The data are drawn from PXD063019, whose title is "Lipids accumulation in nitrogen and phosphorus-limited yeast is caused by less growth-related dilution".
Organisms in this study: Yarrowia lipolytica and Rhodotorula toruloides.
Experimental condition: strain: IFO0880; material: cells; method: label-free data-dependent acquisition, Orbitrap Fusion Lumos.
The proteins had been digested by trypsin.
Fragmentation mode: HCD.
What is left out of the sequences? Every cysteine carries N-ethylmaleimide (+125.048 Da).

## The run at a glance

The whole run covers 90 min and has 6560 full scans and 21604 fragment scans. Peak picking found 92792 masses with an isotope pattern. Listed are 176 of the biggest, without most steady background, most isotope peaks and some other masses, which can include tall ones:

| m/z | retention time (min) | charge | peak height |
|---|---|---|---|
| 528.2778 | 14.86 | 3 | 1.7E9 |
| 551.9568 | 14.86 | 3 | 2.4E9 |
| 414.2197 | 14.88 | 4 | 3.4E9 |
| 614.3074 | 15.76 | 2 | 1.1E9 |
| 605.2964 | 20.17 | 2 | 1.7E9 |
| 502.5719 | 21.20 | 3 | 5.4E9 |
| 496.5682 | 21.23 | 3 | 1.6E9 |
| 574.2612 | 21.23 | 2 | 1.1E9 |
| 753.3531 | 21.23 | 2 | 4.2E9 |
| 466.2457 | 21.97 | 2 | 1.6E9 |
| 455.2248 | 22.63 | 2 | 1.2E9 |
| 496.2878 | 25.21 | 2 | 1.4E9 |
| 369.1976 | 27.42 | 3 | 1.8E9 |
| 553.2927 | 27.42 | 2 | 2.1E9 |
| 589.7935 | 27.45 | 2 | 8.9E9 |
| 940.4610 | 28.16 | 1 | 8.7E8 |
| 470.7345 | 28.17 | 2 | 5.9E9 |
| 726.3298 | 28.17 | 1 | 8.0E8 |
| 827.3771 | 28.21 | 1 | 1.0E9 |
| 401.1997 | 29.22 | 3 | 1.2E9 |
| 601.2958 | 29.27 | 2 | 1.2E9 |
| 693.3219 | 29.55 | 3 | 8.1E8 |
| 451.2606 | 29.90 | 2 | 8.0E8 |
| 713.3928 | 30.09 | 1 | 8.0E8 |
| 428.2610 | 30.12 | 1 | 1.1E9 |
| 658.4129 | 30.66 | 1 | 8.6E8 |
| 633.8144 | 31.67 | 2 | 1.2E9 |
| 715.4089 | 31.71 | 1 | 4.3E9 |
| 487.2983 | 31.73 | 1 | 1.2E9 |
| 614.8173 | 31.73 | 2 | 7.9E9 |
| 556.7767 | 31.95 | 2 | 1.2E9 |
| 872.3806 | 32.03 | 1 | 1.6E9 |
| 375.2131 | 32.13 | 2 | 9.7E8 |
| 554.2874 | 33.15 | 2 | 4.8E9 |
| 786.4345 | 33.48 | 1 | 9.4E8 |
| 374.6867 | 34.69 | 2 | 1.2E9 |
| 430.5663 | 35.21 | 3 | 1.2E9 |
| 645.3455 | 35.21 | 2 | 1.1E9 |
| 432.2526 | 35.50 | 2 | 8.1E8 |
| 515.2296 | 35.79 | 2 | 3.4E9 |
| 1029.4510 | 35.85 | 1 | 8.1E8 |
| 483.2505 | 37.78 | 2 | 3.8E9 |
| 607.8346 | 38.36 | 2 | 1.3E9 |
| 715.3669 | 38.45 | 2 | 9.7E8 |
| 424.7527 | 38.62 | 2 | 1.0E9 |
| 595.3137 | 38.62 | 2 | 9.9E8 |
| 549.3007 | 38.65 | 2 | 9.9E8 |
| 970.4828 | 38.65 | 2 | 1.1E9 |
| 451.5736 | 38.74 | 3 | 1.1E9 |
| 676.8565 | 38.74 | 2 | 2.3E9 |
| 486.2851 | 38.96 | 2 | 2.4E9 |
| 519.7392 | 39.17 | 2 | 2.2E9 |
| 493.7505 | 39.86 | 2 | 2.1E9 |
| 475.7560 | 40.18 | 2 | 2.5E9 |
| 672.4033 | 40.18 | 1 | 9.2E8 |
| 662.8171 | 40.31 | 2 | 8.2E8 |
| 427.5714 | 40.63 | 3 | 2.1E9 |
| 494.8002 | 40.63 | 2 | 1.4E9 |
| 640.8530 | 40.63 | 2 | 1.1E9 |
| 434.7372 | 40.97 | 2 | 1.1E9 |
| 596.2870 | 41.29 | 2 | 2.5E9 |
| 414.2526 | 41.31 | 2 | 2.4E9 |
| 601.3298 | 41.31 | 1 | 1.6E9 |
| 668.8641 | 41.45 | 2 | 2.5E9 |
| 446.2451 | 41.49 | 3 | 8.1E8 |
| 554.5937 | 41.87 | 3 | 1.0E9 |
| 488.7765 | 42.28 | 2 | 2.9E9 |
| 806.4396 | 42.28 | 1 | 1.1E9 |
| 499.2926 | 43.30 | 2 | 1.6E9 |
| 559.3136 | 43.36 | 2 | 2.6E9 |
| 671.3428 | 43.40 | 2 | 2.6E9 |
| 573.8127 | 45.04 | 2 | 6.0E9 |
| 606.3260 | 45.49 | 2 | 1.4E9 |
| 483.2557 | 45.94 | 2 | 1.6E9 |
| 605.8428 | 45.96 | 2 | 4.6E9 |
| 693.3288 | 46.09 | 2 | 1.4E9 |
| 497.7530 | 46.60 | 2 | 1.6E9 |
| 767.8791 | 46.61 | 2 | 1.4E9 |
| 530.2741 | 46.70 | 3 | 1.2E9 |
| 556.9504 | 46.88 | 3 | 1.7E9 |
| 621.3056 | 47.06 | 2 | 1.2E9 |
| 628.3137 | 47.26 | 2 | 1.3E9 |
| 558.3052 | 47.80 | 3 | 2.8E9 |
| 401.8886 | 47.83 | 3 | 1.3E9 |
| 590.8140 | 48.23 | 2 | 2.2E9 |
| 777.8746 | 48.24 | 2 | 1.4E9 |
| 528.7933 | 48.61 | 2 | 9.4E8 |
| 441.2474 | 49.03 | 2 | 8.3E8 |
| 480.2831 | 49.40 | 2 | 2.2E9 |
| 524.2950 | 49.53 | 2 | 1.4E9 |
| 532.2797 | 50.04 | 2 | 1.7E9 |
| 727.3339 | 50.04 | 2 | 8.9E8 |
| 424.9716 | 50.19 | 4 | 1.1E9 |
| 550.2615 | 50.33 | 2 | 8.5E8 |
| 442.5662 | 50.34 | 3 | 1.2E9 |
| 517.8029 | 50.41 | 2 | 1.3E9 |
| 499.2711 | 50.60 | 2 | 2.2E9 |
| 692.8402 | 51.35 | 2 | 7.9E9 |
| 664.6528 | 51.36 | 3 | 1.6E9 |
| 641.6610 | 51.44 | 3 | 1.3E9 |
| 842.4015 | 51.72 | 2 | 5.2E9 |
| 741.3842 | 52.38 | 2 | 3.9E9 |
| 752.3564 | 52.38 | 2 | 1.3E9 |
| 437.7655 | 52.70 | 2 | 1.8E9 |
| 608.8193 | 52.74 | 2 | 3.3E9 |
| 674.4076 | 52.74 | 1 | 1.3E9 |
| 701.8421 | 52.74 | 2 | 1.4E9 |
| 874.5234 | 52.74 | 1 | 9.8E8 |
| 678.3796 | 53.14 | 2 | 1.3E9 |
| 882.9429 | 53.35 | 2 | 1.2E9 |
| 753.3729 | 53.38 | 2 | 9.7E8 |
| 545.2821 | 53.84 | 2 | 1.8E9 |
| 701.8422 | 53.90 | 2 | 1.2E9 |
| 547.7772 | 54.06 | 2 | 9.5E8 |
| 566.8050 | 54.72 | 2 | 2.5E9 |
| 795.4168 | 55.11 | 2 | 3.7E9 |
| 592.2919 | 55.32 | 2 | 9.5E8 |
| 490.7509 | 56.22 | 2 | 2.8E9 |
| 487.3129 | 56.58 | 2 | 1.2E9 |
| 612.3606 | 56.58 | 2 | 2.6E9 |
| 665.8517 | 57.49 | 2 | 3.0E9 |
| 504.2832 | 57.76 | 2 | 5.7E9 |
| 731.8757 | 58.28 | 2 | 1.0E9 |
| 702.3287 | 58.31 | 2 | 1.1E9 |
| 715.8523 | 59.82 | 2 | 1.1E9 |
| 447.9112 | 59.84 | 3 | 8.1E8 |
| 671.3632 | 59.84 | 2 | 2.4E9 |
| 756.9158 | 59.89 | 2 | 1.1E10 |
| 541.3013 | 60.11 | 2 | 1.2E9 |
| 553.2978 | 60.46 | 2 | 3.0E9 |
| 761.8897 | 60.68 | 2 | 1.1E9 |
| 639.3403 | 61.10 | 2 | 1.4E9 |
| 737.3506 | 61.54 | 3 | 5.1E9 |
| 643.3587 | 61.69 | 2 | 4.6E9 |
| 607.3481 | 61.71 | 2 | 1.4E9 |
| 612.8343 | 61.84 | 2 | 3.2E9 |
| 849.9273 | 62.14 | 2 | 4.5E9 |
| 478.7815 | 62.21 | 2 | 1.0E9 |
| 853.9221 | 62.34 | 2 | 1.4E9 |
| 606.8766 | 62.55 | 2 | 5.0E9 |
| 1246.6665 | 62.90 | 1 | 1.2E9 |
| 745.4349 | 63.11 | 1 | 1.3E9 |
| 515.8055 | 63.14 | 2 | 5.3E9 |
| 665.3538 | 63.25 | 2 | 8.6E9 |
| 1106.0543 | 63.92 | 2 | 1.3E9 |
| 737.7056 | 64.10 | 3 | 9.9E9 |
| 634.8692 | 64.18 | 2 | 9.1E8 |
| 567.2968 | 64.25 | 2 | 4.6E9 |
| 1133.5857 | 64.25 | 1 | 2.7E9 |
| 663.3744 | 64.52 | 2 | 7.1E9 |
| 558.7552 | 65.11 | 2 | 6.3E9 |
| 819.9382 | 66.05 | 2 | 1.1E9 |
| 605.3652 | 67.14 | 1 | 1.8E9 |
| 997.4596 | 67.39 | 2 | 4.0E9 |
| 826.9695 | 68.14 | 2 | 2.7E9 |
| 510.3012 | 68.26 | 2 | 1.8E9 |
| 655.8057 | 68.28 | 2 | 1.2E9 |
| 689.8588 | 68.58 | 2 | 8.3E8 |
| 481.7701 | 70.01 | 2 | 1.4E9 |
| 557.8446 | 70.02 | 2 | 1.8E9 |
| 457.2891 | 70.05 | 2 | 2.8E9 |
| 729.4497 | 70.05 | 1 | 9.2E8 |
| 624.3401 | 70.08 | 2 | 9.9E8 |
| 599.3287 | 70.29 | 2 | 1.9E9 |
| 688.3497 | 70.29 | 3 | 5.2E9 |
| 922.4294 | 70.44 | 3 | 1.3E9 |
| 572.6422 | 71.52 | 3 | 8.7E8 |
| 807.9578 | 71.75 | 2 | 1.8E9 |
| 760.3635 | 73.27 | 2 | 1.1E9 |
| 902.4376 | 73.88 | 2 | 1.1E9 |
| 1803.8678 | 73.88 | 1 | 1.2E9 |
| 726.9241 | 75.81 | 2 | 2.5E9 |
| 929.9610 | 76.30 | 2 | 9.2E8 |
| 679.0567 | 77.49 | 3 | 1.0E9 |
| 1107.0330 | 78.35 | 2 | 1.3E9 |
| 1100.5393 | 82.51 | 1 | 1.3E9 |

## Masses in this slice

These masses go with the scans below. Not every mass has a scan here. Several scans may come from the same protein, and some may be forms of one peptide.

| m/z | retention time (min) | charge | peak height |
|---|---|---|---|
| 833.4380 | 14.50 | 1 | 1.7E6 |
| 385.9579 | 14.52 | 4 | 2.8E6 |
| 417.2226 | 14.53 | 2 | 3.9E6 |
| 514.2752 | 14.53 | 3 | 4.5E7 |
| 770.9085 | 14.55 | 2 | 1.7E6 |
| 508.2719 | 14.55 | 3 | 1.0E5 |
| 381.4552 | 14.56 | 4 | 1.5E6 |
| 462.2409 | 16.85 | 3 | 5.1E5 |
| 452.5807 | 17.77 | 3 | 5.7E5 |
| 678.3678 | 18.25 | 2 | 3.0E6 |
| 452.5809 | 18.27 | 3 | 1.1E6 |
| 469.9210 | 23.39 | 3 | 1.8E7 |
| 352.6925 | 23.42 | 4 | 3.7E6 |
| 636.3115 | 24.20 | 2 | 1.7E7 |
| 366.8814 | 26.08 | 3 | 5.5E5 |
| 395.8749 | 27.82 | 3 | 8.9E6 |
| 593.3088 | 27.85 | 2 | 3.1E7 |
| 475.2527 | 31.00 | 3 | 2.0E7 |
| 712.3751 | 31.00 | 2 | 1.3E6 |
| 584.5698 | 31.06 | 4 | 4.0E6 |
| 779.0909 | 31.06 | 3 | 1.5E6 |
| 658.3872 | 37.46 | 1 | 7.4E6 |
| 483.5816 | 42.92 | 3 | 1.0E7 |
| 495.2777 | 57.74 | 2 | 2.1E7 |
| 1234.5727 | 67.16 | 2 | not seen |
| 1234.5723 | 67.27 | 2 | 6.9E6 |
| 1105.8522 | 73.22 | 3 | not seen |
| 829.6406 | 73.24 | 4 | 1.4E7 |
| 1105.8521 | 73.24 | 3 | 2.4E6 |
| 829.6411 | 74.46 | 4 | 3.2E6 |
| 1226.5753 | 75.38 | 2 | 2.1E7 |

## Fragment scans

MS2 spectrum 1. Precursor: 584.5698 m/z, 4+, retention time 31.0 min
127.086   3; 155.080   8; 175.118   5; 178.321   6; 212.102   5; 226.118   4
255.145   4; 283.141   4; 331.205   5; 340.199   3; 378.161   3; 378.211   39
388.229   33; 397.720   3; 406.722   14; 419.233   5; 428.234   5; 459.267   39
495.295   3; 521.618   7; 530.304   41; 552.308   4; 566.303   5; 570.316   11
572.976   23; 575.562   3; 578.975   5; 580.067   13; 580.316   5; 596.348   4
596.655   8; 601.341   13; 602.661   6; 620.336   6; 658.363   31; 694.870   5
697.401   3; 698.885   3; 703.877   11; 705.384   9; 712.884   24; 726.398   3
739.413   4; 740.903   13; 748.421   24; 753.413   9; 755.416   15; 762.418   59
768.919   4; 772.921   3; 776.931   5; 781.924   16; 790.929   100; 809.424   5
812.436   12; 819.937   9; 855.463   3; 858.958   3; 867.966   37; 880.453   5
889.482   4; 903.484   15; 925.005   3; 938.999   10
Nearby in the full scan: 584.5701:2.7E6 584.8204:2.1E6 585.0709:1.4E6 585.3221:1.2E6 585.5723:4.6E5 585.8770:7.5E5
Identified fragments: 175.12 is y1 +R | 331.21 is y3 +GV | 388.23 is y4 +G | 459.27 is y5 +A | 530.30 is y6 +A | 601.34 is y7 +A | 658.36 is y8 +G | 755.42 is y9 +P | 378.21 is y9 2+ | 812.44 is y10 +G | 406.72 is y10 2+ | 705.38 is y16 2+ | 740.90 is y17 2+ +A | 819.94 is y19 2+ +GT | 596.35 is b6 | 697.40 is b7 +T | 855.46 is b9 +GT | 428.23 is b9 2+ | 570.32 is b12 2+ +AGR | 712.88 is b15 2+ +PST | 762.42 is b16 2+ +V | 790.93 is b17 2+ +G | 867.97 is b19 2+ +PG | 578.98 is b19 3+ | 903.48 is b20 2+ +A | 602.66 is b20 3+ | 939.00 is b21 2+ +A | 340.20 is b7-H2O 2+ | 419.23 is b9-H2O 2+ | 703.88 is b15-H2O 2+ | 753.41 is b16-H2O 2+ | 781.92 is b17-H2O 2+ | 858.96 is b19-H2O 2+ | 580.07 is parent-H2O 4+ | 580.32 is parent-NH3 4+ | 127.09 is int. GP-CO | 155.08 is int. GP | 212.10 is int. GPG | 226.12 is int. PGA | 283.14 is int. GPGA
Hits:
#1 RPLGATTGTAGRPSTVGPGAAAGGVR (prob. 0.99)

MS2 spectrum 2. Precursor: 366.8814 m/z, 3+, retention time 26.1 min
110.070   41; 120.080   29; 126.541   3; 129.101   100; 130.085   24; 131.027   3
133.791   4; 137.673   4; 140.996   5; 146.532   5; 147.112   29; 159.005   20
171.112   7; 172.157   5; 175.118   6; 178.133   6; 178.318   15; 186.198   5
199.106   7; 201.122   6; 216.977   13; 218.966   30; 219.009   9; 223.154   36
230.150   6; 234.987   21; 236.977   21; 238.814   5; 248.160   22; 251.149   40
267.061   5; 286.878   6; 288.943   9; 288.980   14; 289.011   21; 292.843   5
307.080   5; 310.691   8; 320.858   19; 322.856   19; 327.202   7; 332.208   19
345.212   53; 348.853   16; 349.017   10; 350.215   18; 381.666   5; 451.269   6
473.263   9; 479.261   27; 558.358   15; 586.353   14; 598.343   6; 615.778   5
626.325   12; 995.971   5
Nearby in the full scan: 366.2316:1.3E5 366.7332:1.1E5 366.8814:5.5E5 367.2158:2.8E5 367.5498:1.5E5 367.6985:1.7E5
Identified fragments: 147.11 is y1 +K | 248.16 is y2 +T | 345.21 is y3 +P | 310.69 is y5 2+ +FK | 251.15 is b2 +HI | 350.22 is b3 +V | 479.26 is b4 +E | 626.33 is b5 +F | 129.10 is y1-H2O | 130.09 is y1-NH3 | 230.15 is y2-H2O | 327.20 is y3-H2O | 332.21 is b3-H2O | 223.15 is a2 | 171.11 is int. PT-CO | 199.11 is int. PT | 110.07 is imm. H | 120.08 is imm. F
Hits:
#1 HIVEFKPTK (prob. 0.98)

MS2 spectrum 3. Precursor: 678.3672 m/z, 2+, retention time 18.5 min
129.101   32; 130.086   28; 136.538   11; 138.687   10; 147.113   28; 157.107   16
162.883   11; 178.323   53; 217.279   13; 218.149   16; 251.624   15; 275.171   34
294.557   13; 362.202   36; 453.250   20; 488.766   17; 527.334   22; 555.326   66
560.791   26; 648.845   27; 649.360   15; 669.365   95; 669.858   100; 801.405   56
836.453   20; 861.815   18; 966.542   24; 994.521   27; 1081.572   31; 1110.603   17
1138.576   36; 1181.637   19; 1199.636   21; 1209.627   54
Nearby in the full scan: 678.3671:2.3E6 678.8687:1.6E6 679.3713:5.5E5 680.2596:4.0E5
Identified fragments: 147.11 is y1 +K | 218.15 is y2 +A | 275.17 is y3 +G | 362.20 is y4 +S | 801.41 is y9 | 1199.64 is y13 | 555.33 is b5 | 836.45 is b8 +PPS | 994.52 is b10 +SA | 1081.57 is b11 +S | 1138.58 is b12 +G | 1209.63 is b13 +A | 129.10 is y1-H2O | 130.09 is y1-NH3 | 1181.64 is y13-H2O | 453.25 is b9-H2O 2+ | 488.77 is b10-H2O 2+ | 560.79 is b12-H2O 2+ | 669.37 is parent-H2O 2+ | 669.86 is parent-NH3 2+
Hits:
#1 RPSTLPPSSASGAK (prob. 0.99)

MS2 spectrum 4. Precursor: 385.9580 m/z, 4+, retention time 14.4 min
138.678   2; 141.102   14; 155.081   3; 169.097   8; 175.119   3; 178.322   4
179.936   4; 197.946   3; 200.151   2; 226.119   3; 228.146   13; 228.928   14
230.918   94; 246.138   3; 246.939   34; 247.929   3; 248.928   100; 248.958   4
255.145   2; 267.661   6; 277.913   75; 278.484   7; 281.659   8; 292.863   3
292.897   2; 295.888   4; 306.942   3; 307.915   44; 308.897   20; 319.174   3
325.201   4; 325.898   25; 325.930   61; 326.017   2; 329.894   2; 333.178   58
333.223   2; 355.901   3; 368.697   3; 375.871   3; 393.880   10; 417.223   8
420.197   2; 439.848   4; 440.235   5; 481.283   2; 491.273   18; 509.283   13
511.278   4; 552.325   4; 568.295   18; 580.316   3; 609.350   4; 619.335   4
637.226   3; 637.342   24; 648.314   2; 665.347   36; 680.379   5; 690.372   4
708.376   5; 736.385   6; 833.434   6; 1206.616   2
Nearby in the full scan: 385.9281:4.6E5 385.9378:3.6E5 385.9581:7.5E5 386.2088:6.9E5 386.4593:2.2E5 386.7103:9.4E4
Identified fragments: 175.12 is y1 +R | 440.24 is y4 +GHA | 511.28 is y5 +A | 568.30 is y6 +G | 665.35 is y7 +P | 333.18 is y7 2+ | 736.39 is y8 +A | 368.70 is y8 2+ | 246.14 is y8 3+ | 833.43 is y9 +P | 417.22 is y9 2+ | 278.48 is y9 3+ | 228.15 is b2 +RA | 325.20 is b3 +P | 509.28 is b5 +PS | 255.15 is b5 2+ | 580.32 is b6 +A | 637.34 is b7 +G | 319.17 is b7 2+ | 708.38 is b8 +A | 648.31 is y7-NH3 | 491.27 is b5-H2O | 281.66 is b6-H2O 2+ | 619.34 is b7-H2O | 690.37 is b8-H2O | 200.15 is a2 | 552.33 is a6 | 609.35 is a7 | 226.12 is int. GAP | 420.20 is int. PGAGH
Hits:
#1 RAPPSAGAPAPGAGHAR (prob. 0.99)

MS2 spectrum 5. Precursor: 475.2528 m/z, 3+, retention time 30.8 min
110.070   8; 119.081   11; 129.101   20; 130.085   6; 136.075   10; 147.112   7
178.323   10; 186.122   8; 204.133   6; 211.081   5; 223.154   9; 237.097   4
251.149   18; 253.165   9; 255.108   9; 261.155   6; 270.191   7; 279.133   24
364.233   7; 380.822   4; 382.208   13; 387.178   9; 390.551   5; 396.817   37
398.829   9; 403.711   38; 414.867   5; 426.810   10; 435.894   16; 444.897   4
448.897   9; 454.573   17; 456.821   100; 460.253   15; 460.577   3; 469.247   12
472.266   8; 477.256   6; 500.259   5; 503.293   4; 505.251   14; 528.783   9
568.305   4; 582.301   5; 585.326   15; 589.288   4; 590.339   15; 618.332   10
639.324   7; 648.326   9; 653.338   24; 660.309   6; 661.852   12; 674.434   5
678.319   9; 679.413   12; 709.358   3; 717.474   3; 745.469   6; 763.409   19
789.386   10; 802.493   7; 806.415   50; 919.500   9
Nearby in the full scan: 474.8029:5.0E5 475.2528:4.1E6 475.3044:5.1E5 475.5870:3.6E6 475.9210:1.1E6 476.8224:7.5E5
Identified fragments: 147.11 is y1 +K | 261.16 is y2 +N | 709.36 is y5 +YRE | 806.42 is y6 +P | 403.71 is y6 2+ | 919.50 is y7 +I | 460.25 is y7 2+ | 528.78 is y8 2+ +H | 585.33 is y9 2+ +L | 390.55 is y9 3+ | 661.85 is y10 2+ +H(+15.99) | 255.11 is b2 +TH(+15.99) | 505.25 is b4 +LH | 618.33 is b5 +I | 582.30 is b9 2+ | 639.32 is b10 2+ +N | 129.10 is y1-H2O | 130.09 is y1-NH3 | 789.39 is y6-NH3 | 653.34 is y10-NH3 2+ | 237.10 is b2-H2O | 477.26 is a4 | 590.34 is a5 | 469.25 is parent-H2O 3+ | 364.23 is int. LHI | 660.31 is int. PYREN | 110.07 is imm. H | 136.08 is imm. Y
Hits:
#1 TH(+15.99)LHIPYRENK (prob. 0.90)

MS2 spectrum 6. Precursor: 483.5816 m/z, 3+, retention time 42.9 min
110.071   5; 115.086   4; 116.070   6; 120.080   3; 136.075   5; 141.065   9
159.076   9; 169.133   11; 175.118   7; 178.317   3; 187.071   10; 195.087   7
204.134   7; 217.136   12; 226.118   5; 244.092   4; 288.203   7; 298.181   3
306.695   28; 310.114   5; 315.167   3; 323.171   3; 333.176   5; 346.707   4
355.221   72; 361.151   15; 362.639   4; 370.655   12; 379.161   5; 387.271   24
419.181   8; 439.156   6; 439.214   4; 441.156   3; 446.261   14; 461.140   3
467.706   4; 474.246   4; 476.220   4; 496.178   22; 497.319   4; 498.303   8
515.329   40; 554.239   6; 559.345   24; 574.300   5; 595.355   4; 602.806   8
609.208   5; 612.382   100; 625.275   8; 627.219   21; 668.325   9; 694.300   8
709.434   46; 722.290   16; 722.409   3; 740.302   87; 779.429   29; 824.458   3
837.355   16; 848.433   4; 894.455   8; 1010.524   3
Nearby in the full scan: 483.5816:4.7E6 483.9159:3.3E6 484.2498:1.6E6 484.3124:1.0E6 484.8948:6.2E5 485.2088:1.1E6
Identified fragments: 175.12 is y1 +R | 288.20 is y2 +L | 387.27 is y3 +V | 515.33 is y4 +Q | 612.38 is y5 +P | 306.70 is y5 2+ | 709.43 is y6 +P | 355.22 is y6 2+ | 824.46 is y7 +D | 1010.52 is y9 +DA | 574.30 is y10 2+ +H | 602.81 is y11 2+ +G | 668.33 is y12 2+ +M | 439.21 is b4 | 554.24 is b5 +D | 625.28 is b6 +A | 740.30 is b7 +D | 370.66 is b7 2+ | 837.36 is b8 +P | 419.18 is b8 2+ | 467.71 is b9 2+ +P | 497.32 is y4-H2O | 498.30 is y4-NH3 | 595.36 is y5-NH3 | 298.18 is y5-NH3 2+ | 346.71 is y6-NH3 2+ | 722.29 is b7-H2O | 217.14 is a2 | 159.08 is int. DA-CO | 187.07 is int. DA | 195.09 is int. GH | 226.12 is int. PQ | 310.11 is int. GHD | 323.17 is int. PPQ | 439.16 is int. HDAD | 441.16 is int. MGHD | 110.07 is imm. H
Hits:
#1 LMGHDADPPQVLR (prob. 0.99)

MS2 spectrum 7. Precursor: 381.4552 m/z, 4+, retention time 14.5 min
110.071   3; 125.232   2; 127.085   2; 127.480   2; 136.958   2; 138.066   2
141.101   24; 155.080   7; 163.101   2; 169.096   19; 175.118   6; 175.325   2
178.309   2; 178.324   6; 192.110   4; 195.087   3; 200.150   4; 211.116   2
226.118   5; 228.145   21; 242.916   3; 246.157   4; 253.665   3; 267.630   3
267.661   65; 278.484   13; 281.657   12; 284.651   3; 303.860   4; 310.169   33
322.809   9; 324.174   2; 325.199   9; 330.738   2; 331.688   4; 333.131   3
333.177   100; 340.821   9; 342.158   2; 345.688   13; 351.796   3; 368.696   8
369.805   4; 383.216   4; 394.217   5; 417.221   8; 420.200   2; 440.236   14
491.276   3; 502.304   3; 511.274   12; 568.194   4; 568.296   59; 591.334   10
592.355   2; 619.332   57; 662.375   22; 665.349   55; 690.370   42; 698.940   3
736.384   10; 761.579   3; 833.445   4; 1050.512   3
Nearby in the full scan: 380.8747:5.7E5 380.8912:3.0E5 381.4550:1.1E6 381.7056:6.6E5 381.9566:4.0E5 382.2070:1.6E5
Compared with scan 4, this peptide measures about 18.01 Da lighter. Shared peaks include scan 4's y6, y7, y7 2+, y8, y8 2+, y9, y9 2+ and y9 3+. Moved by the same mass, divided by the ion's charge: that scan's b5 to 491.28, b7 to 619.33, b7 2+ to 310.17, b8 to 690.37.
Identified fragments: 175.12 is y1 +R | 246.16 is y2 +A | 383.22 is y3 +H | 192.11 is y3 2+ | 440.24 is y4 +G | 511.27 is y5 +A | 568.30 is y6 +G | 284.65 is y6 2+ | 665.35 is y7 +P | 333.18 is y7 2+ | 736.38 is y8 +A | 368.70 is y8 2+ | 833.45 is y9 +P | 417.22 is y9 2+ | 278.48 is y9 3+ | 228.15 is b2 +RA | 325.20 is b3 +P | 163.10 is b3 2+ | 491.28 is b5 +PS(-18.01) | 281.66 is b6 2+ +A | 619.33 is b7 +G | 310.17 is b7 2+ | 690.37 is b8 +A | 345.69 is b8 2+ | 394.22 is b9 2+ +P | 211.12 is b2-NH3 | 200.15 is a2 | 591.33 is a7 | 662.38 is a8 | 127.09 is int. PG-CO | 141.10 is int. AP-CO | 155.08 is int. PG | 169.10 is int. AP | 195.09 is int. GH | 226.12 is int. GAP | 420.20 is int. PGAGH | 110.07 is imm. H
Hits:
#1 RAPPS(-18.01)AGAPAPGAGHAR (prob. 0.85)
#2 none of these (prob. 0.15)

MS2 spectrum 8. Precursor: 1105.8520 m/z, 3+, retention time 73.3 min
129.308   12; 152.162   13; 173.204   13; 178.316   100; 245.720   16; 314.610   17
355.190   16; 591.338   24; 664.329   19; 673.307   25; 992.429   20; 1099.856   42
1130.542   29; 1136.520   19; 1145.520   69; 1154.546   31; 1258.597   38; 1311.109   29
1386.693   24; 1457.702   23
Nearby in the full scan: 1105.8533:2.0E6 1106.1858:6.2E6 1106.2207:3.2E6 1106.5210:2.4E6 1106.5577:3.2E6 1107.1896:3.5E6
Identified fragments: 673.31 is y5 | 1145.52 is y9 | 1258.60 is y10 +L | 1386.69 is y11 +Q | 1457.70 is y12 +A | 1311.11 is y23 2+ | 1154.55 is b10 | 1136.52 is b21 2+ | 1099.86 is parent-H2O 3+
Hits:
#1 ELEDAHFALQSTQESTAAQLTELETMHER (prob. 0.90)

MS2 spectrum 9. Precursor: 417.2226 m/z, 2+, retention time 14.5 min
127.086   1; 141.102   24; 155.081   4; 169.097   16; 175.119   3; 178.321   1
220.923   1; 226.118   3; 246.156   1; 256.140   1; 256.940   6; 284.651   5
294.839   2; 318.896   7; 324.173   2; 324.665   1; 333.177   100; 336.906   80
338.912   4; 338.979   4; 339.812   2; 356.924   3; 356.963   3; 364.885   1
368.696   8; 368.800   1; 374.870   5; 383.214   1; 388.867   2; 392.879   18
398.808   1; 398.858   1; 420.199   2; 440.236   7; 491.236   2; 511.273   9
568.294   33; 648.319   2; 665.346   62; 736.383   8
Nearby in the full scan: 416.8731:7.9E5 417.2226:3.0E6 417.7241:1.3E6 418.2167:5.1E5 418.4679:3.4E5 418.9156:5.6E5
Compared with scan 4, the neutral mass is about 707.37 Da lighter. The two peak together, so the shorter may have broken off the longer in the ion source. Recurring here: scan 4's y1, y4, y5, y6, y7, y7 2+, y8 and y8 2+.
Identified fragments: 175.12 is y1 +R | 246.16 is y2 +A | 383.21 is y3 +H | 440.24 is y4 +G | 511.27 is y5 +A | 256.14 is y5 2+ | 568.29 is y6 +G | 284.65 is y6 2+ | 665.35 is y7 +P | 333.18 is y7 2+ | 736.38 is y8 +A | 368.70 is y8 2+ | 169.10 is b2 +PA | 648.32 is y7-NH3 | 324.67 is y7-NH3 2+ | 141.10 is a2 | 127.09 is int. PG-CO | 155.08 is int. PG | 226.12 is int. APG | 420.20 is int. PGAGH | 491.24 is int. PGAGHA
Hits:
#1 PAPGAGHAR (prob. 0.99)

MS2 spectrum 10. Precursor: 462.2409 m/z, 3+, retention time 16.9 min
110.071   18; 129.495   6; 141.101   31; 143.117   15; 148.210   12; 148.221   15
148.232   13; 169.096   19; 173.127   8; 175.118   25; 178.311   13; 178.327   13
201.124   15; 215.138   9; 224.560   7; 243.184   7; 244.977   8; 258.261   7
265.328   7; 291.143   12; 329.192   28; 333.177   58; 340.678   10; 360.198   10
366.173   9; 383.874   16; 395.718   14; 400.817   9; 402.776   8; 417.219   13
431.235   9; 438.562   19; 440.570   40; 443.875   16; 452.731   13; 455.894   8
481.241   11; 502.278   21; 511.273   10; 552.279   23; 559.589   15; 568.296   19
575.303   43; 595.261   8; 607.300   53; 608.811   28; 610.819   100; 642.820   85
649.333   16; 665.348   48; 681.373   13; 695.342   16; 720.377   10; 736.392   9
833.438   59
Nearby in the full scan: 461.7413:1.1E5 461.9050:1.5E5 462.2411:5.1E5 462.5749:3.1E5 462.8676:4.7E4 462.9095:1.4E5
Relative to scan 4, the neutral mass is about 156.10 Da lighter. Shared peaks include that scan's y1, y5, y6, y7, y7 2+, y8, y9 and y9 2+. Moved by the same mass: that scan's b3 to 169.10 (b2 here), b7 to 481.24 (b6 here), b8 to 552.28 (b7 here).
Identified fragments: 175.12 is y1 +R | 511.27 is y5 | 568.30 is y6 +G | 665.35 is y7 +P | 333.18 is y7 2+ | 736.39 is y8 +A | 833.44 is y9 +P | 417.22 is y9 2+ | 608.81 is y14 2+ | 438.56 is y15 3+ +P | 169.10 is b2 +AP | 481.24 is b6 | 552.28 is b7 +A | 649.33 is b8 +P | 720.38 is b9 +A | 141.10 is a2 | 110.07 is imm. H
Hits:
#1 APPSAGAPAPGAGHAR (prob. 0.99)

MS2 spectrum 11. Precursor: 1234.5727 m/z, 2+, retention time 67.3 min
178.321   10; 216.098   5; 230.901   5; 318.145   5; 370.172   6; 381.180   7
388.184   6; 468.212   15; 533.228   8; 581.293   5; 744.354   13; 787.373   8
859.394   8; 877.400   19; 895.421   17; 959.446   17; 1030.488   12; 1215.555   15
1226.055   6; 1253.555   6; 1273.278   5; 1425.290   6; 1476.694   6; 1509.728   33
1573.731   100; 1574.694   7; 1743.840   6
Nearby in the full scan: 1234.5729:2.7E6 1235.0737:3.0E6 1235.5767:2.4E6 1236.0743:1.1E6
Identified fragments: 381.18 is y3 +SM(+15.99)K | 468.21 is y4 +S | 581.29 is y5 +L | 744.35 is y6 +Y | 959.45 is y9 +GSA | 1030.49 is y10 +A | 1215.56 is y12 +GQ | 1476.69 is y14 +NF | 1573.73 is y15 +P | 787.37 is y15 2+ | 1743.84 is y17 +GL | 216.10 is b2 +SQ | 388.18 is b4 +AT | 895.42 is b9 | 1253.56 is b12 +PNF | 1509.73 is y15-CH4SO | 370.17 is b4-H2O | 533.23 is b5-H2O | 877.40 is b9-H2O | 1226.06 is parent-NH3 2+
Hits:
#1 SQATYSSGLPNFGQAGSAYLSSM(+15.99)K (prob. 0.99)

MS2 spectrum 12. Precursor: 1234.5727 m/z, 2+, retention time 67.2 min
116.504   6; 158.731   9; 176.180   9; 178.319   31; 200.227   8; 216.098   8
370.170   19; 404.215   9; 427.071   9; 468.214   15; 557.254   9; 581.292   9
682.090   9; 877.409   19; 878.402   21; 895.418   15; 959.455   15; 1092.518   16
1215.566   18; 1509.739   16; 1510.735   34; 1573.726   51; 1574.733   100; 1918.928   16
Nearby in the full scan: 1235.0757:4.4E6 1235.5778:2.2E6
The same precursor as scan 11 and at about the same time. Recurring here: scan 11's b2, b9, y4, y5, y9, y12 and y15.
Identified fragments: 468.21 is y4 | 581.29 is y5 +L | 959.46 is y9 | 1215.57 is y12 +GQA | 1573.73 is y15 +PNF | 216.10 is b2 +SQ | 895.42 is b9 | 404.22 is y4-CH4SO | 1509.74 is y15-CH4SO | 370.17 is b4-H2O | 877.41 is b9-H2O | 878.40 is b9-NH3
Hits:
#1 SQATYSSGLPNFGQAGSAYLSSM(+15.99)K (prob. 0.90)

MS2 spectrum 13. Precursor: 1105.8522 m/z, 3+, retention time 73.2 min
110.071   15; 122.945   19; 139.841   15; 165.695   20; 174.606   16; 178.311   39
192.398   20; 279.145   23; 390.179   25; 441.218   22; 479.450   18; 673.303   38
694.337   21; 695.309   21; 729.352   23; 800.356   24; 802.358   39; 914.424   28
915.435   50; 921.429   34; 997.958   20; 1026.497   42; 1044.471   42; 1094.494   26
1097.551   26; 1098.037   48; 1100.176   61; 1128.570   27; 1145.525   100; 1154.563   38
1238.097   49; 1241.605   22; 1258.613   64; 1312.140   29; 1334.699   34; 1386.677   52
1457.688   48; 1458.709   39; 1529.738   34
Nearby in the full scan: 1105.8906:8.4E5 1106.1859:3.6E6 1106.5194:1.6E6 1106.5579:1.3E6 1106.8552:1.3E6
Same precursor as scan 8 and at about the same time. The peaks in common include that scan's b10, y5, y9, y10, y11 and y12.
Identified fragments: 441.22 is y3 +HER | 673.30 is y5 +TM | 802.36 is y6 +E | 915.44 is y7 +L | 1044.47 is y8 +E | 1145.53 is y9 +T | 1258.61 is y10 +L | 1386.68 is y11 +Q | 1457.69 is y12 +A | 729.35 is y12 2+ | 695.31 is b6 | 1026.50 is b9 +FAL | 1154.56 is b10 +Q | 800.36 is b14 2+ | 1241.61 is y10-NH3 | 914.42 is y16-H2O 2+ | 921.43 is b17-NH3 2+ | 1100.18 is parent-NH3 3+ | 110.07 is imm. H
Hits:
#1 ELEDAHFALQSTQESTAAQLTELETMHER (prob. 0.90)

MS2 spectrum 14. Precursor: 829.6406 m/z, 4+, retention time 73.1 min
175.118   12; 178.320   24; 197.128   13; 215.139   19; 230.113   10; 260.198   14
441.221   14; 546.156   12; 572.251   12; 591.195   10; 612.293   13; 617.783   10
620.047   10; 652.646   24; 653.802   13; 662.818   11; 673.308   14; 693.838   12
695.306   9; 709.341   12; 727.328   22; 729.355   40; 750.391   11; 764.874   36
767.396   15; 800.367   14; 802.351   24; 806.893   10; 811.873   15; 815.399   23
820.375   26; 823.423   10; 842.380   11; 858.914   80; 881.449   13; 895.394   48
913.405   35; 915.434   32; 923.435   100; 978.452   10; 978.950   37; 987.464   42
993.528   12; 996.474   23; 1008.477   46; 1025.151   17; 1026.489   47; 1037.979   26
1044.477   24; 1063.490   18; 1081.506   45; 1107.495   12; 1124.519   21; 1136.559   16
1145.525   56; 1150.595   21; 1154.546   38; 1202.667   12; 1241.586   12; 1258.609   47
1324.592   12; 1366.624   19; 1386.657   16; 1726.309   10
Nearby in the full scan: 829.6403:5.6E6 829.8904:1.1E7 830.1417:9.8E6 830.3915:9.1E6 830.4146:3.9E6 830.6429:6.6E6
The same neutral mass as scan 8, in a different charge state and at about the same time. Shared peaks include scan 8's b10, y5, y9 and y10.
Identified fragments: 175.12 is y1 +R | 441.22 is y3 +HE | 673.31 is y5 +TM | 802.35 is y6 +E | 915.43 is y7 +L | 1044.48 is y8 +E | 1145.53 is y9 +T | 1258.61 is y10 +L | 1386.66 is y11 +Q | 693.84 is y11 2+ | 729.36 is y12 2+ +A | 764.87 is y13 2+ +A | 815.40 is y14 2+ +T | 858.91 is y15 2+ +S | 923.44 is y16 2+ +E | 987.46 is y17 2+ +Q | 1037.98 is y18 2+ +T | 1081.51 is y19 2+ +S | 1025.15 is y27 3+ | 695.31 is b6 | 913.41 is b8 +FA | 1026.49 is b9 +L | 1154.55 is b10 +Q | 1241.59 is b11 +S | 800.37 is b14 2+ +TQE | 806.89 is y14-NH3 2+ | 978.45 is y17-H2O 2+ | 978.95 is y17-NH3 2+ | 895.39 is b8-H2O | 1008.48 is b9-H2O | 612.29 is b11-H2O 2+ | 662.82 is b12-H2O 2+ | 727.33 is b13-NH3 2+ | 215.14 is a2 | 230.11 is int. TQ
Hits:
#1 ELEDAHFALQSTQESTAAQLTELETMHER (prob. 0.99)

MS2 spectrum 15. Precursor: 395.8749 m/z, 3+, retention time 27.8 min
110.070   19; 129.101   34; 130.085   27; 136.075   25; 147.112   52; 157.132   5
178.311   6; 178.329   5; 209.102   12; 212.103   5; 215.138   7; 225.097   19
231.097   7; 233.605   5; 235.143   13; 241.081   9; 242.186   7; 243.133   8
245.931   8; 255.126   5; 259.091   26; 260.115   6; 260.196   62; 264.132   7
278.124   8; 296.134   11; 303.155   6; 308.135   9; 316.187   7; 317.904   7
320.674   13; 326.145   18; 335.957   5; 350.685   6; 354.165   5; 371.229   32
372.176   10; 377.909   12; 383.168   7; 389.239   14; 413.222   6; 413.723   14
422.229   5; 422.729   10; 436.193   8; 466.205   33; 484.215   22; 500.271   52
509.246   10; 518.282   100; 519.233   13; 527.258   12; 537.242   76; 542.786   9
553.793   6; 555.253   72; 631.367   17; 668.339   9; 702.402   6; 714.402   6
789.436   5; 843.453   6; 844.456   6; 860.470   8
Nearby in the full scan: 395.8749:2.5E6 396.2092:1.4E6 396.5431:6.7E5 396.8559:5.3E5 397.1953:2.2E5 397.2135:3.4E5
Identified fragments: 147.11 is y1 +K | 260.20 is y2 +L | 389.24 is y3 +E | 518.28 is y4 +E | 631.37 is y5 +I | 316.19 is y5 2+ | 702.40 is y6 +A | 789.44 is y7 +S | 860.47 is y8 +A | 542.79 is y10 2+ +SH | 326.15 is b3 +TSH | 484.22 is b5 +AS | 555.25 is b6 +A | 668.34 is b7 +I | 129.10 is y1-H2O | 130.09 is y1-NH3 | 242.19 is y2-H2O | 371.23 is y3-H2O | 500.27 is y4-H2O | 843.45 is y8-NH3 | 422.23 is y8-NH3 2+ | 308.14 is b3-H2O | 466.21 is b5-H2O | 233.61 is b5-H2O 2+ | 537.24 is b6-H2O | 527.26 is a6 | 209.10 is int. HA | 215.14 is int. IE-CO | 225.10 is int. SH | 231.10 is int. EE-CO | 241.08 is int. EE-H2O | 243.13 is int. IE | 259.09 is int. EE | 278.12 is int. SHA-H2O | 296.13 is int. SHA | 354.17 is int. IEE-H2O | 372.18 is int. IEE | 383.17 is int. SHAS | 110.07 is imm. H | 844.46 is y8-NH3 iso1
Hits:
#1 TSHASAIEELK (prob. 0.99)

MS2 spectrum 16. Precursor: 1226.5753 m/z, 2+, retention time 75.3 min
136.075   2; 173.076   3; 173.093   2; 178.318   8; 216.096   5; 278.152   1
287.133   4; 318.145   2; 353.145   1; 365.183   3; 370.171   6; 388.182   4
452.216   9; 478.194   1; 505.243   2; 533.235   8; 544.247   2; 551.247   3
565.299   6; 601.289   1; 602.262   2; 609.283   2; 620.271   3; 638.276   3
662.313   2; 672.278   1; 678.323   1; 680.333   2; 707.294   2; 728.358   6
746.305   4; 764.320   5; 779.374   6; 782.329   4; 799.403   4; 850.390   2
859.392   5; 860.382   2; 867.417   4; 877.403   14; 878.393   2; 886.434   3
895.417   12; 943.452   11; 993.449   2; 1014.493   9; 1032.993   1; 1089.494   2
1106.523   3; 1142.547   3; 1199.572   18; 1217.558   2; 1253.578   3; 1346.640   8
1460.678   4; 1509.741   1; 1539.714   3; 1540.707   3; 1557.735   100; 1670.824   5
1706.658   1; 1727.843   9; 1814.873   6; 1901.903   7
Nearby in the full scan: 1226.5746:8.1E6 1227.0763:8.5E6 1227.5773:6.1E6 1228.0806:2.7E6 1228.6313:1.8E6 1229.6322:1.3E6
Compared with scan 11, this peptide measures about 15.99 Da lighter. Shared peaks include that scan's b2, b4, b9 and b12. Shifted by that mass: that scan's y3 to 365.18, y4 to 452.22, y5 to 565.30, y6 to 728.36, y9 to 943.45.
Identified fragments: 278.15 is y2 +MK | 365.18 is y3 +S | 452.22 is y4 +S | 565.30 is y5 +L | 728.36 is y6 +Y | 799.40 is y7 +A | 886.43 is y8 +S | 943.45 is y9 +G | 1014.49 is y10 +A | 1142.55 is y11 +Q | 1199.57 is y12 +G | 1346.64 is y13 +F | 1460.68 is y14 +N | 1557.74 is y15 +P | 779.37 is y15 2+ | 1670.82 is y16 +L | 1727.84 is y17 +G | 1814.87 is y18 +S | 1901.90 is y19 +S | 1032.99 is y20 2+ +Y | 216.10 is b2 +SQ | 287.13 is b3 +A | 388.18 is b4 +T | 551.25 is b5 +Y | 638.28 is b6 +S | 782.33 is b8 +SG | 895.42 is b9 +L | 1106.52 is b11 +PN | 1253.58 is b12 +F | 1539.71 is y15-H2O | 1540.71 is y15-NH3 | 370.17 is b4-H2O | 533.24 is b5-H2O | 620.27 is b6-H2O | 707.29 is b7-H2O | 764.32 is b8-H2O | 877.40 is b9-H2O | 878.39 is b9-NH3 | 1089.49 is b11-NH3 | 867.42 is a9 | 1217.56 is parent-H2O 2+ | 173.09 is int. AT | 544.25 is int. PNFGQ | 136.08 is imm. Y
Hits:
#1 SQATYSSGLPNFGQAGSAYLSSMK (prob. 0.99)

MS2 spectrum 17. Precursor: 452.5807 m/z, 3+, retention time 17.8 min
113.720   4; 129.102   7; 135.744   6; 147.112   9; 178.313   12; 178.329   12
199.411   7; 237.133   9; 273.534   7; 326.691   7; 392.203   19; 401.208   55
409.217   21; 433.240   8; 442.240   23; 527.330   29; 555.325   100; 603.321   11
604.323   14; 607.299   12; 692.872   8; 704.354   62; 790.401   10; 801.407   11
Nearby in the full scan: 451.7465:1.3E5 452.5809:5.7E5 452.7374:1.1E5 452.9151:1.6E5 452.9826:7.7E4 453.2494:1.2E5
Same neutral mass as scan 3, in a different charge state. The peaks in common include that scan's b5, y1 and y9.
Identified fragments: 147.11 is y1 +K | 433.24 is y5 | 607.30 is y7 +SS | 704.35 is y8 +P | 801.41 is y9 +P | 401.21 is y9 2+ | 442.24 is b4 | 555.33 is b5 +L | 326.69 is b6 2+ +P | 129.10 is y1-H2O | 392.20 is y9-H2O 2+ | 237.13 is b2-NH3 | 527.33 is a5
Hits:
#1 RPSTLPPSSASGAK (prob. 0.90)

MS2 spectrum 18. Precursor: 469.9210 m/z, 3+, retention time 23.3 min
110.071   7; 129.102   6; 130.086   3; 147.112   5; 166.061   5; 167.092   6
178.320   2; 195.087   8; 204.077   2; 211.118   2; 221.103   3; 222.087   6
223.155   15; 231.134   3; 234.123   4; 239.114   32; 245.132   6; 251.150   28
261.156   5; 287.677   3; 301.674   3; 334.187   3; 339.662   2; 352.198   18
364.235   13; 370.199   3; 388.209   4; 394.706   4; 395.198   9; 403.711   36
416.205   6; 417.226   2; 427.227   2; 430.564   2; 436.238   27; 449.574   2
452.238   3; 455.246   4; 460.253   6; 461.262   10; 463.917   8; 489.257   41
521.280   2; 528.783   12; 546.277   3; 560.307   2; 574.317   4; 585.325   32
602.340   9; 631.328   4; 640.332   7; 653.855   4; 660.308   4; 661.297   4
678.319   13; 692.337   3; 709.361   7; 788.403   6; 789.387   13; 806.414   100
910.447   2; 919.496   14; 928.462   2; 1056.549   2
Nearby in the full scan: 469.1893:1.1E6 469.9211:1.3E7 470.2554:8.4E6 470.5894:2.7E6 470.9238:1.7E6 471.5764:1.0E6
Against scan 5, the neutral mass is about 16.00 Da lighter. The peaks in common include scan 5's y2, y5, y6, y6 2+, y7, y7 2+, y8 2+ and y9 2+. Shifted by that mass, divided by the ion's charge: that scan's b2 to 239.11, b4 to 489.26, b5 to 602.34, b10 2+ to 631.33, y10 2+ to 653.86.
Identified fragments: 147.11 is y1 +K | 261.16 is y2 +N | 709.36 is y5 +YRE | 806.41 is y6 +P | 403.71 is y6 2+ | 919.50 is y7 +I | 460.25 is y7 2+ | 1056.55 is y8 +H | 528.78 is y8 2+ | 585.33 is y9 2+ +L | 653.86 is y10 2+ +H | 436.24 is y10 3+ | 239.11 is b2 +TH | 352.20 is b3 +L | 489.26 is b4 +H | 245.13 is b4 2+ | 602.34 is b5 +I | 301.67 is b5 2+ | 631.33 is b10 2+ | 129.10 is y1-H2O | 130.09 is y1-NH3 | 692.34 is y5-NH3 | 788.40 is y6-H2O | 789.39 is y6-NH3 | 394.71 is y6-H2O 2+ | 395.20 is y6-NH3 2+ | 221.10 is b2-H2O | 334.19 is b3-H2O | 211.12 is a2 | 461.26 is a4 | 463.92 is parent-H2O 3+ | 223.16 is int. HL-CO | 251.15 is int. HL | 364.24 is int. LHI | 388.21 is int. HLH | 417.23 is int. PYR | 660.31 is int. PYREN | 110.07 is imm. H
Hits:
#1 THLHIPYRENK (prob. 0.99)

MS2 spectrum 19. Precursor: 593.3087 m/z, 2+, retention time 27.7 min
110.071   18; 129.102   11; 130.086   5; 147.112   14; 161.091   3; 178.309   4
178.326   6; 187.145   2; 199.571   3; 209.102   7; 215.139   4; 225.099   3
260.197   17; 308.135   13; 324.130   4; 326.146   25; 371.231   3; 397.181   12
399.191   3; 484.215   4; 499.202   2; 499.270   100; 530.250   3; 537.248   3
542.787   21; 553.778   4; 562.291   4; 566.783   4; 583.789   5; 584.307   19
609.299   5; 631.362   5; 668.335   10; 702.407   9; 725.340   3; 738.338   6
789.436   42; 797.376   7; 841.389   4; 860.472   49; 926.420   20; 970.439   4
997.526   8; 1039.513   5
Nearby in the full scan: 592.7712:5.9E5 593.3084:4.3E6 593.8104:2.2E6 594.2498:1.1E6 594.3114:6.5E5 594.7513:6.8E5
The same neutral mass as scan 15, at another charge and at about the same time. Shared peaks include that scan's b7, y1, y2, y5, y6, y7, y8 and y10 2+.
Identified fragments: 147.11 is y1 +K | 260.20 is y2 +L | 631.36 is y5 +IEE | 702.41 is y6 +A | 789.44 is y7 +S | 860.47 is y8 +A | 997.53 is y9 +H | 499.27 is y9 2+ | 542.79 is y10 2+ +S | 326.15 is b3 +TSH | 397.18 is b4 +A | 484.22 is b5 +S | 668.34 is b7 +AI | 797.38 is b8 +E | 399.19 is b8 2+ | 926.42 is b9 +E | 1039.51 is b10 +L | 129.10 is y1-H2O | 130.09 is y1-NH3 | 371.23 is y3-H2O | 308.14 is b3-H2O | 537.25 is b6-H2O | 161.09 is a2 | 584.31 is parent-H2O 2+ | 209.10 is int. HA | 225.10 is int. SH | 110.07 is imm. H
Hits:
#1 TSHASAIEELK (prob. 0.99)

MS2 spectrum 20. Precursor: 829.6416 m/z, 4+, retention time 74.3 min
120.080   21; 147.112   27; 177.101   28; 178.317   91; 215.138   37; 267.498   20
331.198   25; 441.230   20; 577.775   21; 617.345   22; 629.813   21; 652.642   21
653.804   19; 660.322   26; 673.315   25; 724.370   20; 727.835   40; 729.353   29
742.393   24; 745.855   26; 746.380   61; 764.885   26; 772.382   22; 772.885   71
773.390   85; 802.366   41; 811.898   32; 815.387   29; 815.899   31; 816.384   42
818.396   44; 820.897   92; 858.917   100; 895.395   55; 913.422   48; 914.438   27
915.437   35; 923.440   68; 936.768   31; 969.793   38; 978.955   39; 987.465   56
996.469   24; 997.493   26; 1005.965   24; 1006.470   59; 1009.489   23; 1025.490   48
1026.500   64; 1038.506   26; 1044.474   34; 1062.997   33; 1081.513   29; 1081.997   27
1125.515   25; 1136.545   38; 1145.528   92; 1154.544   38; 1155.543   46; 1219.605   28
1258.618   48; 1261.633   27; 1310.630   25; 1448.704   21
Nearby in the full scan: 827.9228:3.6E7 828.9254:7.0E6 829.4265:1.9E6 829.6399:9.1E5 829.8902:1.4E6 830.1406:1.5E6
The same neutral mass as scan 13, in a different charge state. Shared peaks include scan 13's b10, y5, y6, y7, y8, y9, y10 and y12 2+.
Identified fragments: 673.32 is y5 | 802.37 is y6 +E | 915.44 is y7 +L | 1044.47 is y8 +E | 1145.53 is y9 +T | 1258.62 is y10 +L | 629.81 is y10 2+ | 729.35 is y12 2+ +AQ | 764.89 is y13 2+ +A | 815.39 is y14 2+ +T | 858.92 is y15 2+ +S | 923.44 is y16 2+ +E | 987.47 is y17 2+ +Q | 1081.51 is y19 2+ +ST | 913.42 is b8 | 1026.50 is b9 +L | 1154.54 is b10 +Q | 577.78 is b10 2+ | 1136.55 is b21 2+ | 914.44 is y16-H2O 2+ | 978.96 is y17-NH3 2+ | 895.40 is b8-H2O | 215.14 is a2 | 120.08 is imm. F | 1155.54 is b10 iso1
Hits:
#1 ELEDAHFALQSTQESTAAQLTELETMHER (prob. 0.99)

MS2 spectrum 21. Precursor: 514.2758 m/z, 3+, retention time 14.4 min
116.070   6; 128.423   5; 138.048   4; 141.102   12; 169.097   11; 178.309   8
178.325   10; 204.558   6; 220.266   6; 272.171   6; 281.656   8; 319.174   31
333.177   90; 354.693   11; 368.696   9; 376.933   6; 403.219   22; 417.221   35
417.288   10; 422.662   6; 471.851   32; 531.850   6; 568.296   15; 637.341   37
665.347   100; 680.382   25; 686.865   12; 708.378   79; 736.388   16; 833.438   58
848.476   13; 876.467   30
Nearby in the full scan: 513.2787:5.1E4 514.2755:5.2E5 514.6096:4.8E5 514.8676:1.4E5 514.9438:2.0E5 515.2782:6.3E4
Same neutral mass as scan 4, at another charge and at about the same time. The peaks in common include that scan's b8, y6, y7, y7 2+, y8, y8 2+, y9 and y9 2+.
Identified fragments: 568.30 is y6 | 665.35 is y7 +P | 333.18 is y7 2+ | 736.39 is y8 +A | 368.70 is y8 2+ | 833.44 is y9 +P | 417.22 is y9 2+ | 637.34 is b7 | 319.17 is b7 2+ | 708.38 is b8 +A | 354.69 is b8 2+ | 403.22 is b9 2+ +P | 876.47 is b10 +A | 281.66 is b6-H2O 2+ | 680.38 is a8 | 848.48 is a10 | 141.10 is int. AP-CO | 169.10 is int. AP
Hits:
#1 RAPPSAGAPAPGAGHAR (prob. 0.90)

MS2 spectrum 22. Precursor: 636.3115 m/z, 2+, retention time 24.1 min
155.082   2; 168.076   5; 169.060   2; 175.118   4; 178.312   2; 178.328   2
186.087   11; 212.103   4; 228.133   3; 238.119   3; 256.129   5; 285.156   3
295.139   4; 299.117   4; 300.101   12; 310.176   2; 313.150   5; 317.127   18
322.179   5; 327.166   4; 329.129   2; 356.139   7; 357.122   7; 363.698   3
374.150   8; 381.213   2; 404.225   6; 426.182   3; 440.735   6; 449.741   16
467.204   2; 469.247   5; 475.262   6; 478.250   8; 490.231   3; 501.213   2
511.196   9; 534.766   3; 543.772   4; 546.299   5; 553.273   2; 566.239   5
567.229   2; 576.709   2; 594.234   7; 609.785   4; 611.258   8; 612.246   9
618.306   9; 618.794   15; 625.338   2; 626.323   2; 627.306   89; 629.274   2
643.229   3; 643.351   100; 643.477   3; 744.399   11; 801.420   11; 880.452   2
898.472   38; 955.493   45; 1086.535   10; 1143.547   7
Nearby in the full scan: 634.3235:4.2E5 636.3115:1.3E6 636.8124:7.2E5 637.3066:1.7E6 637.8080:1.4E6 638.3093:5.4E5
Identified fragments: 175.12 is y1 +R | 404.23 is y4 +GTA | 475.26 is y5 +A | 546.30 is y6 +A | 643.35 is y7 +P | 322.18 is y7 2+ | 744.40 is y8 +T | 801.42 is y9 +G | 898.47 is y10 +P | 449.74 is y10 2+ | 955.49 is y11 +G | 478.25 is y11 2+ | 1086.54 is y12 +M | 543.77 is y12 2+ | 1143.55 is y13 +G | 186.09 is b2 +QG | 317.13 is b3 +M | 374.15 is b4 +G | 629.27 is b7 +PGT | 625.34 is y7-H2O | 626.32 is y7-NH3 | 363.70 is y8-H2O 2+ | 440.74 is y10-H2O 2+ | 469.25 is y11-H2O 2+ | 534.77 is y12-H2O 2+ | 168.08 is b2-H2O | 169.06 is b2-NH3 | 299.12 is b3-H2O | 300.10 is b3-NH3 | 356.14 is b4-H2O | 357.12 is b4-NH3 | 511.20 is b6-NH3 | 611.26 is b7-H2O | 612.25 is b7-NH3 | 627.31 is parent-H2O 2+ | 155.08 is int. GP | 212.10 is int. GPG | 238.12 is int. PGT-H2O | 256.13 is int. PGT | 313.15 is int. GPGT | 327.17 is int. GTPA
Hits:
#1 QGMGPGTPAAGTAR (prob. 0.99)

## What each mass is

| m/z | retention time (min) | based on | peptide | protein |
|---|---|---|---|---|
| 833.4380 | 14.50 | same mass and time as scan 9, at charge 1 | PAPGAGHAR | BY PROTMAP: gi|647401328|emb|CDR47500.1| RHTO0S14e04324g1_1 [Rhodosporidium toruloides] (A0A0K3CAS6) |
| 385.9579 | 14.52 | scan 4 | RAPPSAGAPAPGAGHAR | BY PROTMAP: gi|647401328|emb|CDR47500.1| RHTO0S14e04324g1_1 [Rhodosporidium toruloides] (A0A0K3CAS6) |
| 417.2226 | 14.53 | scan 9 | PAPGAGHAR | BY PROTMAP: gi|647401328|emb|CDR47500.1| RHTO0S14e04324g1_1 [Rhodosporidium toruloides] (A0A0K3CAS6) |
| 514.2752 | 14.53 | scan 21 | RAPPSAGAPAPGAGHAR | BY PROTMAP: gi|647401328|emb|CDR47500.1| RHTO0S14e04324g1_1 [Rhodosporidium toruloides] (A0A0K3CAS6) |
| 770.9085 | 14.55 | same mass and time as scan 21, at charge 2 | RAPPSAGAPAPGAGHAR | BY PROTMAP: gi|647401328|emb|CDR47500.1| RHTO0S14e04324g1_1 [Rhodosporidium toruloides] (A0A0K3CAS6) |
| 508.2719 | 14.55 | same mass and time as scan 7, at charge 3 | RAPPS(-18.01)AGAPAPGAGHAR | BY PROTMAP: gi|647401328|emb|CDR47500.1| RHTO0S14e04324g1_1 [Rhodosporidium toruloides] (A0A0K3CAS6) |
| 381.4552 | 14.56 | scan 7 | RAPPS(-18.01)AGAPAPGAGHAR | BY PROTMAP: gi|647401328|emb|CDR47500.1| RHTO0S14e04324g1_1 [Rhodosporidium toruloides] (A0A0K3CAS6) |
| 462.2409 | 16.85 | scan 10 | APPSAGAPAPGAGHAR | BY PROTMAP: gi|647401328|emb|CDR47500.1| RHTO0S14e04324g1_1 [Rhodosporidium toruloides] (A0A0K3CAS6) |
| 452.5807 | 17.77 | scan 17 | RPSTLPPSSASGAK | BY PROTMAP: gi|647401328|emb|CDR47500.1| RHTO0S14e04324g1_1 [Rhodosporidium toruloides] (A0A0K3CAS6) |
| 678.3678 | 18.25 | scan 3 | RPSTLPPSSASGAK | BY PROTMAP: gi|647401328|emb|CDR47500.1| RHTO0S14e04324g1_1 [Rhodosporidium toruloides] (A0A0K3CAS6) |
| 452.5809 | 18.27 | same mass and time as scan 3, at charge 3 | RPSTLPPSSASGAK | BY PROTMAP: gi|647401328|emb|CDR47500.1| RHTO0S14e04324g1_1 [Rhodosporidium toruloides] (A0A0K3CAS6) |
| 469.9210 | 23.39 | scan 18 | THLHIPYRENK | non-specific serine/threonine protein kinase (A0A2T0AAU3) |
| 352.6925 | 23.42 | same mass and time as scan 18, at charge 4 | THLHIPYRENK | non-specific serine/threonine protein kinase (A0A2T0AAU3) |
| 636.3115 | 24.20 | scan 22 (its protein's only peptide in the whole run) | QGMGPGTPAAGTAR | Proteophosphoglycan ppg4 (A0A0K3C6G3) (rests on one peptide) |
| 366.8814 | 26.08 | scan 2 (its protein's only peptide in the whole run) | HIVEFKPTK | Ribosomal L28e/Mak16 (A0A1D8NID5) (rests on one peptide) |
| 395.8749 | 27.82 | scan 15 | TSHASAIEELK | BY PROTMAP: gi|647401328|emb|CDR47500.1| RHTO0S14e04324g1_1 [Rhodosporidium toruloides] (A0A0K3CAS6) |
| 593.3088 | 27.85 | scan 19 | TSHASAIEELK | BY PROTMAP: gi|647401328|emb|CDR47500.1| RHTO0S14e04324g1_1 [Rhodosporidium toruloides] (A0A0K3CAS6) |
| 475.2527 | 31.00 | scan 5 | TH(+15.99)LHIPYRENK | non-specific serine/threonine protein kinase (A0A2T0AAU3) |
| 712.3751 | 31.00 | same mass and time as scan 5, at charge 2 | TH(+15.99)LHIPYRENK | non-specific serine/threonine protein kinase (A0A2T0AAU3) |
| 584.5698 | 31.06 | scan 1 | RPLGATTGTAGRPSTVGPGAAAGGVR | BY PROTMAP: gi|647401328|emb|CDR47500.1| RHTO0S14e04324g1_1 [Rhodosporidium toruloides] (A0A0K3CAS6) |
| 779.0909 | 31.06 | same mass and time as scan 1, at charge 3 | RPLGATTGTAGRPSTVGPGAAAGGVR | BY PROTMAP: gi|647401328|emb|CDR47500.1| RHTO0S14e04324g1_1 [Rhodosporidium toruloides] (A0A0K3CAS6) |
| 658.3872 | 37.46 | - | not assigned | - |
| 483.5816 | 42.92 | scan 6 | LMGHDADPPQVLR | BY PROTMAP: gi|342320526|gb|EGU12466.1| ATP dependent helicase [Rhodotorula glutinis ATCC 204091] (A0A0K3CH32) |
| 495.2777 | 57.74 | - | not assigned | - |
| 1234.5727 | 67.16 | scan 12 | SQATYSSGLPNFGQAGSAYLSSM(+15.99)K | BY PROTMAP: gi|342320526|gb|EGU12466.1| ATP dependent helicase [Rhodotorula glutinis ATCC 204091] (A0A0K3CH32) |
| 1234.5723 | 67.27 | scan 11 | SQATYSSGLPNFGQAGSAYLSSM(+15.99)K | BY PROTMAP: gi|342320526|gb|EGU12466.1| ATP dependent helicase [Rhodotorula glutinis ATCC 204091] (A0A0K3CH32) |
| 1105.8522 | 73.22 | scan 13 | ELEDAHFALQSTQESTAAQLTELETMHER | BY PROTMAP: gi|647401328|emb|CDR47500.1| RHTO0S14e04324g1_1 [Rhodosporidium toruloides] (A0A0K3CAS6) |
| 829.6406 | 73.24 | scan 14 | ELEDAHFALQSTQESTAAQLTELETMHER | BY PROTMAP: gi|647401328|emb|CDR47500.1| RHTO0S14e04324g1_1 [Rhodosporidium toruloides] (A0A0K3CAS6) |
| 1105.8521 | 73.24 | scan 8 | ELEDAHFALQSTQESTAAQLTELETMHER | BY PROTMAP: gi|647401328|emb|CDR47500.1| RHTO0S14e04324g1_1 [Rhodosporidium toruloides] (A0A0K3CAS6) |
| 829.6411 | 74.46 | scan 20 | ELEDAHFALQSTQESTAAQLTELETMHER | BY PROTMAP: gi|647401328|emb|CDR47500.1| RHTO0S14e04324g1_1 [Rhodosporidium toruloides] (A0A0K3CAS6) |
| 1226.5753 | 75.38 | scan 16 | SQATYSSGLPNFGQAGSAYLSSMK | BY PROTMAP: gi|342320526|gb|EGU12466.1| ATP dependent helicase [Rhodotorula glutinis ATCC 204091] (A0A0K3CH32) |

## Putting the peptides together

- Scans 1, 3, 4, 7, 8, 9, 10, 13, 14, 15, 17, 19, 20 and 21: 7 peptides of BY PROTMAP: gi|647401328|emb|CDR47500.1| RHTO0S14e04324g1_1 [Rhodosporidium toruloides] (FGENESH: predicted gene_2.675, A0A0K3CAS6). These scans cover residues 122-135, 153-178, 198-214, 427-437 and 855-883 of its 995 residues.
- Scans 6, 11, 12 and 16: 2 peptides of BY PROTMAP: gi|342320526|gb|EGU12466.1| ATP dependent helicase [Rhodotorula glutinis ATCC 204091] (FGENESH: predicted gene_7.148, A0A0K3CH32). These scans cover residues 437-449 and 973-996 of its 1086 residues.